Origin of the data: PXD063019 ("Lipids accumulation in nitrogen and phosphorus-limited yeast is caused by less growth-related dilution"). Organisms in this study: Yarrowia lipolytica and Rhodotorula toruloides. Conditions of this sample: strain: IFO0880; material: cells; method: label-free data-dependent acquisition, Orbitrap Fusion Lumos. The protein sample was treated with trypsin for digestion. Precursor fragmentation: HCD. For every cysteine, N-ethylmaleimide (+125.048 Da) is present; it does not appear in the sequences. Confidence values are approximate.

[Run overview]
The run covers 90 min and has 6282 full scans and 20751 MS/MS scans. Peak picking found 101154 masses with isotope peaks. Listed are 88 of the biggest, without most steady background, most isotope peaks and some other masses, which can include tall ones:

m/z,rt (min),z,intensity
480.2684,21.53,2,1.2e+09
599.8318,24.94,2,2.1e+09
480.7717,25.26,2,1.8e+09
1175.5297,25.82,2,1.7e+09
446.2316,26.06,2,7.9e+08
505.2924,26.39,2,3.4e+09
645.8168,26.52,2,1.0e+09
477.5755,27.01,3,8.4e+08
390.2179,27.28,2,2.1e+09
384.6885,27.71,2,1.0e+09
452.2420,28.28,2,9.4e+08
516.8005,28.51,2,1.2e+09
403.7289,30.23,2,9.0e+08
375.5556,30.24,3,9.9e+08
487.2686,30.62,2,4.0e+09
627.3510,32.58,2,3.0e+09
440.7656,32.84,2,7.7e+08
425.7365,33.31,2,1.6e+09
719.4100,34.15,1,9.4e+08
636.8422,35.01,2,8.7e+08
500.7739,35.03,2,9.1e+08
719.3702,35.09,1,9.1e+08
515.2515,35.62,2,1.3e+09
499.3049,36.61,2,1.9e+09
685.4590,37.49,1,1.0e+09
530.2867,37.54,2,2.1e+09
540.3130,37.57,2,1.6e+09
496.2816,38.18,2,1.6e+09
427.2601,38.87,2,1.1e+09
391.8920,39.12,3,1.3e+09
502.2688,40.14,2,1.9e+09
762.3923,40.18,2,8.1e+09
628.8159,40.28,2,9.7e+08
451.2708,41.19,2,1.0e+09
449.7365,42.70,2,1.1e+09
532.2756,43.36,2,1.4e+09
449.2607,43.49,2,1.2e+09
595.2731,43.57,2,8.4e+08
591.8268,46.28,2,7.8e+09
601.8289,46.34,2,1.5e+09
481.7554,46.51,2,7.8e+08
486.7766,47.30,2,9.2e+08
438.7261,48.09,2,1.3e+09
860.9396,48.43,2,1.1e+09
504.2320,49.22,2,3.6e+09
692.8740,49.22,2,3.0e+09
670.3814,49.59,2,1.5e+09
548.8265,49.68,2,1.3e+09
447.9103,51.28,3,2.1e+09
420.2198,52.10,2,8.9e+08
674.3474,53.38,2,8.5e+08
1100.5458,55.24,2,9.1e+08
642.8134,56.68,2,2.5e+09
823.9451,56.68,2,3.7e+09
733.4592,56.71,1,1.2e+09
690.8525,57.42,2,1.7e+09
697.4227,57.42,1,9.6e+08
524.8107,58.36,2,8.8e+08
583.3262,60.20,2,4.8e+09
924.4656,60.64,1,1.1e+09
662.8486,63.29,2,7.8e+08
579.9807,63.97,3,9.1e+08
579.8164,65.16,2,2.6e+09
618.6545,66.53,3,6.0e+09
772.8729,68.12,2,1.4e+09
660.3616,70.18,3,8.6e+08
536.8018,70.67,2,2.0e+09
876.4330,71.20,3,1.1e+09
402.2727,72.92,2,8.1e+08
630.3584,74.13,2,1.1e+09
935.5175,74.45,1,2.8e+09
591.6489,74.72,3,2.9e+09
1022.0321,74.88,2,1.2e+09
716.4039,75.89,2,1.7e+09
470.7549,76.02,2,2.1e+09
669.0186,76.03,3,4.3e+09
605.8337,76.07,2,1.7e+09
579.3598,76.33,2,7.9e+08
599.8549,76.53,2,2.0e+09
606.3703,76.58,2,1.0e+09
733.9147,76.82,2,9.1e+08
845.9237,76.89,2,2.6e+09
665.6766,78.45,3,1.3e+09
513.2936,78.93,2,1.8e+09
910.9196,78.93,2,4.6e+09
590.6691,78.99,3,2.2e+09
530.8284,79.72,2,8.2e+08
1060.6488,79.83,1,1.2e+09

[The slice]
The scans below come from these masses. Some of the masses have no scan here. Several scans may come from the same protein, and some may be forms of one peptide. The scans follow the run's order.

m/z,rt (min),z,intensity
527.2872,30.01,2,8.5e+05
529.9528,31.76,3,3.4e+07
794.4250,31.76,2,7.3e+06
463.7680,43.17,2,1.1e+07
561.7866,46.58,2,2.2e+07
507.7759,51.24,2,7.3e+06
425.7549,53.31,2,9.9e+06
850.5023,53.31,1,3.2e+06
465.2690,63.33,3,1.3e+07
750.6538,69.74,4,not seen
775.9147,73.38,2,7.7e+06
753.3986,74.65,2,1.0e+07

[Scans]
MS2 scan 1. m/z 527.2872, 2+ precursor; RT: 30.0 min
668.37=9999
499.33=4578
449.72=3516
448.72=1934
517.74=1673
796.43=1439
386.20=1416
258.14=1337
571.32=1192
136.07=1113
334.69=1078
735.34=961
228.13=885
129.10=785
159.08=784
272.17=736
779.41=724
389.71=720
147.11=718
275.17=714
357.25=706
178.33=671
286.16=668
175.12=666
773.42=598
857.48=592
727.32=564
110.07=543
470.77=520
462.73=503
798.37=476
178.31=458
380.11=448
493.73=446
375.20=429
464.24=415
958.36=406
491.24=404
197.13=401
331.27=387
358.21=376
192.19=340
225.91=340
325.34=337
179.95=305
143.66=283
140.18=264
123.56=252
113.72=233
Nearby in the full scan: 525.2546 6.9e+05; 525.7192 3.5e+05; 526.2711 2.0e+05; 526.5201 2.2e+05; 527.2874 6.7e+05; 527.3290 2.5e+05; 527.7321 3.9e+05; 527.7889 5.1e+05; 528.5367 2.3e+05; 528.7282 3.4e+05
Labelled peaks: 159.08 is b2+ | 175.12 is y1+ | 197.13 is int(PV) | 228.13 is int(VQ) | 258.14 is b3+ | 286.16 is y5++ | 334.69 is y6++ | 358.21 is a4+ | 375.20 is y3+ | 386.20 is b4+ | 389.71 is y7-H2O++ | 571.32 is y5+ | 668.37 is y6+ | 779.41 is y7-NH3+ | 796.43 is y7+
Top candidate: TGVQPPVAER (99%)
Protein: Peroxisomal membrane protein PEX16 (FGENESH: predicted gene_1.382, A0A0K3CBK6)

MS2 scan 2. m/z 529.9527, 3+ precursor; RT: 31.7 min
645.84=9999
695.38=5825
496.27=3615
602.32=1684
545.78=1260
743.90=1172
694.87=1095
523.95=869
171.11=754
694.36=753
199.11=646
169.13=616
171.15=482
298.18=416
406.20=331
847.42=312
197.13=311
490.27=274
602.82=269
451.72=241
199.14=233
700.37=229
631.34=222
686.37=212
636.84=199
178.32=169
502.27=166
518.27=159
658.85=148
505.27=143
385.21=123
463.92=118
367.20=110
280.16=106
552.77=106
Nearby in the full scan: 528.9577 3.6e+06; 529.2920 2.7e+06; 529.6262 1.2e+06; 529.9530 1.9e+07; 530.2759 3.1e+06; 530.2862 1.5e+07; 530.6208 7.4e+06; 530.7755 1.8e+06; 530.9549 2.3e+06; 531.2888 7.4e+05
Labelled peaks: 169.13 is int(PV-CO) | 171.11 is a2+ | 197.13 is int(PV) | 199.11 is b2+ | 280.16 is b3-H2O+ | 298.18 is b3+ | 367.20 is b4-H2O+ | 385.21 is b4+ | 406.20 is y4+ | 463.92 is y14+++ | 496.27 is y15+++ | 502.27 is y10++ | 505.27 is y5+ | 523.95 is parent-H2O+++ | 545.78 is y11++ | 602.32 is y12++ | 636.84 is y13-H2O++ | 645.84 is y13++ | 686.37 is y14-H2O++ | 695.38 is y14++ | 743.90 is y15++ | 847.42 is y9+
Top candidate: TPVSISRPSSAVGSSR (99%)
Protein: RING-type E3 ubiquitin transferase (FGENESH: predicted gene_4.125, A0A0K3CC63)

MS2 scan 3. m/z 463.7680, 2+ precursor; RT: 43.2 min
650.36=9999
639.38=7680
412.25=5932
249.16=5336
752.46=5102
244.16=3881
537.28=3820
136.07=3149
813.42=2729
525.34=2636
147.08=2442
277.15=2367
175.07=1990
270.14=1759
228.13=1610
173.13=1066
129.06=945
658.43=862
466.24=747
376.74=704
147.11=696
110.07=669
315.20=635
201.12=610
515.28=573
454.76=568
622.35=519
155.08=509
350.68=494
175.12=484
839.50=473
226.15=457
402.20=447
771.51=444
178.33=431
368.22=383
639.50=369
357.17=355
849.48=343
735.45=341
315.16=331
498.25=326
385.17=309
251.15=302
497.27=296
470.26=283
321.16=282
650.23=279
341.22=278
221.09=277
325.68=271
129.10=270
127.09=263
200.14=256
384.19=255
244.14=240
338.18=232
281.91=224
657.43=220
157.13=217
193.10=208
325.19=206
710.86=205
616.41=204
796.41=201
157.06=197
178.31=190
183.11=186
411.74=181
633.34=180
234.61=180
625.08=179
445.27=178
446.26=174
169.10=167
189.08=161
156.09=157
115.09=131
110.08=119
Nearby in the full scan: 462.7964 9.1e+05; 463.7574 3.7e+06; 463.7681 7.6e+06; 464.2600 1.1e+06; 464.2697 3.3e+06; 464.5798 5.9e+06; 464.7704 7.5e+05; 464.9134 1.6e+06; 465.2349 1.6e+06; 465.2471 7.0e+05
Labelled peaks: 129.10 is y1-H2O+ | 147.08 is a2+ | 147.11 is y1+ | 157.06 is b2-H2O+ | 169.10 is int(PA) | 173.13 is int(SL-CO) | 175.07 is b2+ | 200.14 is int(LN-CO) | 201.12 is int(SL) | 226.15 is y2-H2O+ | 228.13 is int(LN) | 244.16 is y2+ | 270.14 is b3-H2O+ | 315.16 is int(SLN) | 315.20 is y3+ | 325.19 is int(NLP) | 341.22 is int(LNL) | 368.22 is y7-NH3++ | 376.74 is y7++ | 384.19 is b4-H2O+ | 385.17 is b4-NH3+ | 402.20 is b4+ | 411.74 is y8-NH3++ | 412.25 is y4+ | 454.76 is parent-H2O++ | 497.27 is b5-H2O+ | 498.25 is b5-NH3+ | 515.28 is b5+ | 525.34 is y5+ | 622.35 is y6-NH3+ | 639.38 is y6+ | 752.46 is y7+ | 839.50 is y8+
Top candidate: SSLNLPAPK (99%)
Protein: FGENESH: predicted gene_3.601 protein (FGENESH: predicted gene_3.601, A0A0K3C9A0)

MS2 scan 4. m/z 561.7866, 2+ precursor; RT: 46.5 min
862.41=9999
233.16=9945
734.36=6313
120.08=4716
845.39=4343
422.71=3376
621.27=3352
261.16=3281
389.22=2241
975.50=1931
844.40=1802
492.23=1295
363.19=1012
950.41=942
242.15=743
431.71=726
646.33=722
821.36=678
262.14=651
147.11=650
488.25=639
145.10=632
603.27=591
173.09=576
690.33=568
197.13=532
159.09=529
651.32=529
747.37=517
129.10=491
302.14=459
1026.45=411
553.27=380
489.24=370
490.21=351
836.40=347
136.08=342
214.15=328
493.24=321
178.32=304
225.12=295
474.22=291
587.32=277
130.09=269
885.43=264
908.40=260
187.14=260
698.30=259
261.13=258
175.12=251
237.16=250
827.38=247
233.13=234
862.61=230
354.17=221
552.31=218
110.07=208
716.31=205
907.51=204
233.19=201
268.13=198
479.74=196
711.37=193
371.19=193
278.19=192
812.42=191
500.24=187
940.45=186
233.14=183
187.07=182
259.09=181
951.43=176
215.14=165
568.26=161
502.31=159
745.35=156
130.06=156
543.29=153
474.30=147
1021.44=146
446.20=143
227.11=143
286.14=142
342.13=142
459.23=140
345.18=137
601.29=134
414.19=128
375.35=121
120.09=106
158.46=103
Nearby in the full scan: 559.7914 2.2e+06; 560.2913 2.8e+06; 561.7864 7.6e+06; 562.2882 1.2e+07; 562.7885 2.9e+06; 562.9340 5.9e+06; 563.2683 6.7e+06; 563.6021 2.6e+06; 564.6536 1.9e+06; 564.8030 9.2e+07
Labelled peaks: 120.08 is imm. F | 129.10 is y1-H2O+ | 130.09 is y1-NH3+ | 147.11 is y1+ | 214.15 is int(LQ-CO) | 233.16 is a2+ | 242.15 is int(LQ) | 259.09 is int(EE) | 261.16 is b2+ | 262.14 is y2+ | 302.14 is y5-H2O++ | 345.18 is y3-H2O+ | 363.19 is y3+ | 371.19 is int(QIE) | 389.22 is b3+ | 422.71 is y7-H2O++ | 431.71 is y7++ | 474.22 is y4-H2O+ | 479.74 is y8-NH3++ | 488.25 is y8++ | 492.23 is y4+ | 502.31 is b4+ | 553.27 is parent-NH3++ | 603.27 is y5-H2O+ | 621.27 is y5+ | 734.36 is y6+ | 844.40 is b7-NH3+ | 845.39 is y7-NH3+ | 862.41 is y7+ | 975.50 is y8+
Top candidate: FLQIEETDK (99%)
Protein: Noc2p family-domain containing protein (AAT19DRAFT_9384, A0A2T0A224)
Probably mixed in: TAEMSLSCR, charge 2, m/z 561.75; its peaks: 173.09 is b2+ | 175.12 is y1+ | 690.33 is y5+ | 821.36 is y6+ | 950.41 is y7+ | 1021.44 is y8+

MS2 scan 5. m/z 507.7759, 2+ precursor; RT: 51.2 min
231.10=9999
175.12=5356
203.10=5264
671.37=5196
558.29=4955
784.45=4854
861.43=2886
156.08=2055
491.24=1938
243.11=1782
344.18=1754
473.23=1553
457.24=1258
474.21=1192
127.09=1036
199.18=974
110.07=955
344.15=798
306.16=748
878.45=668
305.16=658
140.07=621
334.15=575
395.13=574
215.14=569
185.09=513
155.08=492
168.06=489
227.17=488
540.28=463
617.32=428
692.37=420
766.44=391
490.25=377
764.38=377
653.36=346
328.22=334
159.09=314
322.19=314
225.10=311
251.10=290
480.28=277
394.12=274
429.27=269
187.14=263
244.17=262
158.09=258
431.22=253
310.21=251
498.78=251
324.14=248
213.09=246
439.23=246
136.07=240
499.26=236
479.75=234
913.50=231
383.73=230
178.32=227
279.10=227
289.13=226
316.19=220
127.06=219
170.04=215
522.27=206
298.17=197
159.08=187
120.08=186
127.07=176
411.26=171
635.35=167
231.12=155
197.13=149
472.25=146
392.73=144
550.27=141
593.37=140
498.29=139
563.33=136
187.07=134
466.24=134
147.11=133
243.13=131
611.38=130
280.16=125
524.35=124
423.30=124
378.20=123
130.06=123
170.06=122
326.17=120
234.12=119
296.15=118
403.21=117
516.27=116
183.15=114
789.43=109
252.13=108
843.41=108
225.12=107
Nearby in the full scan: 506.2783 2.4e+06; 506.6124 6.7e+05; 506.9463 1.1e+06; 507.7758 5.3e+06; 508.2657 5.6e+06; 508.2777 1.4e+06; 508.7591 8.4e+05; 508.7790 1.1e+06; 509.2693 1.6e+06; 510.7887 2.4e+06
Labelled peaks: 110.07 is imm. H | 156.08 is y1+ | 187.14 is int(IT-CO) | 197.13 is int(IT-H2O) | 199.18 is int(II-CO) | 203.10 is a2+ | 213.09 is b2-H2O+ | 215.14 is int(IT) | 225.10 is y2-H2O+ | 225.12 is int(EI-H2O) | 227.17 is int(II) | 231.10 is b2+ | 243.11 is y2+ | 243.13 is int(EI) | 310.21 is int(IIT-H2O) | 316.19 is a3+ | 326.17 is b3-H2O+ | 328.22 is int(IIT) | 344.15 is y3+ | 344.18 is b3+ | 383.73 is y7-H2O++ | 392.73 is y7++ | 403.21 is int(TLTS) | 429.27 is int(ITLT) | 439.23 is y4-H2O+ | 457.24 is y4+ | 498.78 is parent-H2O++ | 499.26 is parent-NH3++ | 540.28 is y5-H2O+ | 558.29 is y5+ | 653.36 is y6-H2O+ | 671.37 is y6+ | 766.44 is y7-H2O+ | 784.45 is y7+ | 913.50 is y8+
Top candidate: TEIITLTSH (99%)
Protein: Fructose-1,6-bisphosphatase (FGENESH: predicted gene_7.297, A0A0K3CLG1)

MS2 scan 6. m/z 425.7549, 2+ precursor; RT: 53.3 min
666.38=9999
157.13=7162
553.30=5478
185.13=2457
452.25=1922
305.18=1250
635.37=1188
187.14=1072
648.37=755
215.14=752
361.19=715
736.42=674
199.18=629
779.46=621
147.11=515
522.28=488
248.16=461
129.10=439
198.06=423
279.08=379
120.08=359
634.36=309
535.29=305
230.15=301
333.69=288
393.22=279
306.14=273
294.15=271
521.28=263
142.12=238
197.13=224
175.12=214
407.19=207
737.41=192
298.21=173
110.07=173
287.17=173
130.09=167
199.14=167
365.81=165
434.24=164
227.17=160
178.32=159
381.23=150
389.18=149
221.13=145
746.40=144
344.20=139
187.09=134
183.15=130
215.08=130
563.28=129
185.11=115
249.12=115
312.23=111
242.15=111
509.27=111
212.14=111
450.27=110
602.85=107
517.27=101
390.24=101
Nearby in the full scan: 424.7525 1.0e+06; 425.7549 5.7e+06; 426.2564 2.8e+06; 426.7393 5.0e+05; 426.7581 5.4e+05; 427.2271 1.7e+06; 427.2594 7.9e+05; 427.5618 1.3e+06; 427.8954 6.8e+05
Labelled peaks: 120.08 is imm. F | 129.10 is y1-H2O+ | 130.09 is y1-NH3+ | 147.11 is y1+ | 157.13 is a2+ | 185.13 is b2+ | 187.14 is int(IT-CO) | 197.13 is int(IT-H2O) | 199.18 is int(LI-CO) | 215.14 is int(IT) | 221.13 is int(TF-CO) | 227.17 is int(LI) | 230.15 is y2-H2O+ | 248.16 is y2+ | 249.12 is int(TF) | 287.17 is y3-H2O+ | 298.21 is b3+ | 305.18 is y3+ | 306.14 is int(TFG) | 333.69 is y6++ | 381.23 is y7-H2O++ | 390.24 is y7++ | 407.19 is int(TFGT) | 434.24 is y4-H2O+ | 452.25 is y4+ | 535.29 is y5-H2O+ | 553.30 is y5+ | 648.37 is y6-H2O+ | 666.38 is y6+ | 779.46 is y7+
Top candidate: ALITFGTK (99%)
Protein: ABC transporter (AAT19DRAFT_14111, A0A2T0AAR4)

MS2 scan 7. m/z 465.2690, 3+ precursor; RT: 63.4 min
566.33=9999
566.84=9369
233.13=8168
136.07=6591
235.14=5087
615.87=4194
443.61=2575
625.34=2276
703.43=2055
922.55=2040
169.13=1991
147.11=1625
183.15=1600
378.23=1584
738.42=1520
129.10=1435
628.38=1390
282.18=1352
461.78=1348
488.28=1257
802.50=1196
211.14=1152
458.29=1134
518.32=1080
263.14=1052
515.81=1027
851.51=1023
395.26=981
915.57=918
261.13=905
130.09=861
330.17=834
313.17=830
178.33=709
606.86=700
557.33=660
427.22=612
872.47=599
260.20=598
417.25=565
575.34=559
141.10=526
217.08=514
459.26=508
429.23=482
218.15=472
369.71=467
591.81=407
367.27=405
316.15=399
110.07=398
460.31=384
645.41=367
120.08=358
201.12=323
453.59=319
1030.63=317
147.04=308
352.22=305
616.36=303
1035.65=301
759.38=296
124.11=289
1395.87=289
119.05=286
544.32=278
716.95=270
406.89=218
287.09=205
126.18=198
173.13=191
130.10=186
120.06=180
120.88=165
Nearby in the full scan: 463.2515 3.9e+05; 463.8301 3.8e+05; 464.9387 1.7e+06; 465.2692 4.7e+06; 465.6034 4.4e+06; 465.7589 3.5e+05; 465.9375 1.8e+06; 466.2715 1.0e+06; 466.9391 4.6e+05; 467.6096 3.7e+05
Labelled peaks: 129.10 is y1-H2O+ | 130.09 is y1-NH3+ | 136.07 is imm. Y | 147.11 is y1+ | 173.13 is int(VT-CO) | 201.12 is int(VT) | 217.08 is int(TD) | 235.14 is a2+ | 260.20 is y2+ | 263.14 is b2+ | 316.15 is int(VTD) | 330.17 is int(TDL) | 352.22 is y6++ | 429.23 is int(VTDL) | 458.29 is y8++ | 459.26 is parent-H2O+++ | 460.31 is y4+ | 515.81 is y9++ | 557.33 is y5-H2O+ | 566.33 is y10++ | 575.34 is y5+ | 606.86 is y11-H2O++ | 615.87 is y11++ | 703.43 is y6+ | 802.50 is y7+ | 915.57 is y8+ | 1030.63 is y9+
Top candidate: YVTDLVKDSIIK (99%)
Protein: Alpha beta-hydrolase (FGENESH: predicted gene_15.183, A0A0K3CUT2)

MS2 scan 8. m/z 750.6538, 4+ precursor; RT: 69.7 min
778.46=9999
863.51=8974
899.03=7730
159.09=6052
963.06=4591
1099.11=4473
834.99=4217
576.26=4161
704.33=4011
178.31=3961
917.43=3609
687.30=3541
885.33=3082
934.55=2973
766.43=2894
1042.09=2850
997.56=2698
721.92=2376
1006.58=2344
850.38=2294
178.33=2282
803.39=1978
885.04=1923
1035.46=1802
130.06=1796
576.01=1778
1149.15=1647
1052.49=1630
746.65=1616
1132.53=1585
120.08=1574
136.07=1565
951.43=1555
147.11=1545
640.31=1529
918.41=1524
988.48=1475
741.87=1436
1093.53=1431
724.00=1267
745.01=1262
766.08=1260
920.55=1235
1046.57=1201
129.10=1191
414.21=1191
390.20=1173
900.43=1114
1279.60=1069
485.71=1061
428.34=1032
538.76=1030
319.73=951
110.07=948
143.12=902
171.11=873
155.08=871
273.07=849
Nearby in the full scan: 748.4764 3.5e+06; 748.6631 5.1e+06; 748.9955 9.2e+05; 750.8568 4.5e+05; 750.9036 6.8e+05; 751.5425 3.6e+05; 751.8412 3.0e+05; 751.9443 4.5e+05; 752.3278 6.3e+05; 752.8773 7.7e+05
Labelled peaks: 120.08 is imm. F | 129.10 is y1-H2O+ | 143.12 is int(GL-CO) | 147.11 is y1+ | 171.11 is int(GL) | 390.20 is y3+ | 576.01 is b16+++ | 576.26 is y5+ | 687.30 is y6-NH3+ | 704.33 is y6+ | 721.92 is b13++ | 778.46 is b14++ | 803.39 is y7+ | 834.99 is b15++ | 863.51 is b16++ | 899.03 is b17++ | 917.43 is y8+ | 934.55 is b18++ | 963.06 is b19++ | 988.48 is y9+ | 997.56 is b20-H2O++ | 1006.58 is b20++ | 1042.09 is b21++ | 1099.11 is b22++ | 1132.53 is y11+
Top candidate: FISTNVRRAGLLNLIGAAGSANVQGEDQK (99%)
Protein: Fructose-1,6-bisphosphatase (FGENESH: predicted gene_7.297, A0A0K3CLG1)

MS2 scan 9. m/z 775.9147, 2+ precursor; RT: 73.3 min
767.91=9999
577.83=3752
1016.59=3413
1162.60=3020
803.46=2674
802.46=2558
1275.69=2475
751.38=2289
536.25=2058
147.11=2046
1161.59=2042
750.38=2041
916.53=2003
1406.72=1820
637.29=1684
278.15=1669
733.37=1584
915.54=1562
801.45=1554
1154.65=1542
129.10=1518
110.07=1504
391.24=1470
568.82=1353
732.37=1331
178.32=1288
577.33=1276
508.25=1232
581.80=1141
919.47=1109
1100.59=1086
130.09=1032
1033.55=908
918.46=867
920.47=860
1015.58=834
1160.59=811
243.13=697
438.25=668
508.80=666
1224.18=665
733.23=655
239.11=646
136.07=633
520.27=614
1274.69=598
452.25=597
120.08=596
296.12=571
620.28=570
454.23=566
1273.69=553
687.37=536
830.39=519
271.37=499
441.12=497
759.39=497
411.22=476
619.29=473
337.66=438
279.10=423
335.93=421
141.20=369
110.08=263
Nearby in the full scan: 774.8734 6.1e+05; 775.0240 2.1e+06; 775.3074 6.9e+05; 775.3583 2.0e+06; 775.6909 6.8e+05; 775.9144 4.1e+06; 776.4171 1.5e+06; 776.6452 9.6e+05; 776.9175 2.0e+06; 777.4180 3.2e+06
Labelled peaks: 110.07 is imm. H | 129.10 is y1-H2O+ | 130.09 is y1-NH3+ | 147.11 is y1+ | 278.15 is y2+ | 391.24 is y3+ | 508.25 is a5+ | 520.27 is y4+ | 536.25 is b5+ | 619.29 is b6-H2O+ | 637.29 is b6+ | 687.37 is y6-NH3+ | 732.37 is b7-H2O+ | 750.38 is b7+ | 801.45 is y7+ | 830.39 is b8-NH3+ | 918.46 is b9+ | 1015.58 is y9+ | 1160.59 is b11+ | 1273.69 is b12+ | 1274.69 is b12+ M+1
Top candidate: (-17.03)-QTSVHTLPAIELMK (99%)
Protein: Noc2p family-domain containing protein (AAT19DRAFT_9384, A0A2T0A224)

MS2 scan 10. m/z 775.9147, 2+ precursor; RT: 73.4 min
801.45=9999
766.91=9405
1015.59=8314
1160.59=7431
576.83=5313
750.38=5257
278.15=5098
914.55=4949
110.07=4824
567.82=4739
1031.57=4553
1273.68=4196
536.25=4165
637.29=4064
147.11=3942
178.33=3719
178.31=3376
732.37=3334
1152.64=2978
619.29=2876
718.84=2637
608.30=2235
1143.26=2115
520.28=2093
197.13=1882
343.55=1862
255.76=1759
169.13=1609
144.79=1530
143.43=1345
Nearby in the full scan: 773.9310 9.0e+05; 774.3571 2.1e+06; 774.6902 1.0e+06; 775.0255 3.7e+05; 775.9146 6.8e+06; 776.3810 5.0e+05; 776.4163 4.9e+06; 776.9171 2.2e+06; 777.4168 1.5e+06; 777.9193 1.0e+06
The same precursor as scan 9 and at about the same time. The peaks in common include that scan's b7+, b11+, b12+, y1+, y2+, y4+, y7+ and y9+.
Labelled peaks: 110.07 is imm. H | 147.11 is y1+ | 278.15 is y2+ | 520.28 is y4+ | 536.25 is b5+ | 567.82 is y10-H2O++ | 576.83 is y10++ | 619.29 is b6-H2O+ | 637.29 is b6+ | 732.37 is b7-H2O+ | 750.38 is b7+ | 766.91 is parent-H2O++ | 801.45 is y7+ | 914.55 is y8+ | 1015.59 is y9+ | 1031.57 is b10+ | 1152.64 is y10+ | 1160.59 is b11+ | 1273.68 is b12+
Top candidate: (-17.03)-QTSVHTLPAIELMK (99%)
Protein: Noc2p family-domain containing protein (AAT19DRAFT_9384, A0A2T0A224)

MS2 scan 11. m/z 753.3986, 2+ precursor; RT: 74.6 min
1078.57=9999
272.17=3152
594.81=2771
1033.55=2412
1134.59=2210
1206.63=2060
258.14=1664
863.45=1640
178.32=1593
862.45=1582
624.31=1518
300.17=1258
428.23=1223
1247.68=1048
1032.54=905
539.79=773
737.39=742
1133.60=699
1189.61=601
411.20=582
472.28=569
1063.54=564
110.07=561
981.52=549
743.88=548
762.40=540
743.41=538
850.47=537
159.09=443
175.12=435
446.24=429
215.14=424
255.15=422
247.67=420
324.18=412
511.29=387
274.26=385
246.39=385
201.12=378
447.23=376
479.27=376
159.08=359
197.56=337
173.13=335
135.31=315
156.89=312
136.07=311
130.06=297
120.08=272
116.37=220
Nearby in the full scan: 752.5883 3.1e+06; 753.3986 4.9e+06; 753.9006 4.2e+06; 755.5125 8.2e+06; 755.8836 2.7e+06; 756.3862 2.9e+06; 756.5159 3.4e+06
Labelled peaks: 136.07 is imm. Y | 159.08 is int(TG) | 159.09 is imm. W | 175.12 is y1+ | 215.14 is int(IT) | 272.17 is a2+ | 300.17 is b2+ | 411.20 is b3-NH3+ | 428.23 is b3+ | 539.79 is y9++ | 594.81 is y10-H2O++ | 624.31 is y5+ | 737.39 is y6+ | 850.47 is y7+ | 981.52 is y8+ | 1078.57 is y9+ | 1189.61 is y10-NH3+ | 1206.63 is y10+
Top candidate: WIQPMLITGYQR (99%)
Protein: ABC transporter (AAT19DRAFT_14111, A0A2T0AAR4)

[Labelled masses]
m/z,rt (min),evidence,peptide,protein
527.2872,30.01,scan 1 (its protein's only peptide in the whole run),TGVQPPVAER,Peroxisomal membrane protein PEX16 (A0A0K3CBK6) (rests on one peptide)
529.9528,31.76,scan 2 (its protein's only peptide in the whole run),TPVSISRPSSAVGSSR,RING-type E3 ubiquitin transferase (A0A0K3CC63) (rests on one peptide)
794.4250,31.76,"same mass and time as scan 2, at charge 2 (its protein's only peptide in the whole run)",TPVSISRPSSAVGSSR,RING-type E3 ubiquitin transferase (A0A0K3CC63) (rests on one peptide)
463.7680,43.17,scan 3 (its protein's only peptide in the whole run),SSLNLPAPK,FGENESH: predicted gene_3.601 protein (A0A0K3C9A0) (rests on one peptide)
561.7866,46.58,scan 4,FLQIEETDK,Noc2p family-domain containing protein (A0A2T0A224)
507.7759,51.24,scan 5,TEIITLTSH,"Fructose-1,6-bisphosphatase (A0A0K3CLG1)"
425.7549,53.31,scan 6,ALITFGTK,ABC transporter (A0A2T0AAR4)
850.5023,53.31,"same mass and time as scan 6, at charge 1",ALITFGTK,ABC transporter (A0A2T0AAR4)
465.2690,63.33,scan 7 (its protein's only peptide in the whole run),YVTDLVKDSIIK,Alpha beta-hydrolase (A0A0K3CUT2) (rests on one peptide)
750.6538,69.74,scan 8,FISTNVRRAGLLNLIGAAGSANVQGEDQK,"Fructose-1,6-bisphosphatase (A0A0K3CLG1)"
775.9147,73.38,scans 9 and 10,(-17.03)-QTSVHTLPAIELMK,Noc2p family-domain containing protein (A0A2T0A224)
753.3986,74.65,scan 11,WIQPMLITGYQR,ABC transporter (A0A2T0AAR4)

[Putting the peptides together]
- Scans 4, 9 and 10: 2 peptides of Noc2p family-domain containing protein (AAT19DRAFT_9384, A0A2T0A224). These scans cover residues 405-418 and 678-686 of its 717 residues.
- Scans 5 and 8: 2 peptides of Fructose-1,6-bisphosphatase (FGENESH: predicted gene_7.297, A0A0K3CLG1). These scans cover residues 13-21 and 49-77 of its 339 residues.
- Scans 6 and 11: 2 peptides of ABC transporter (AAT19DRAFT_14111, A0A2T0AAR4). These scans cover residues 97-108 and 217-224 of its 1480 residues.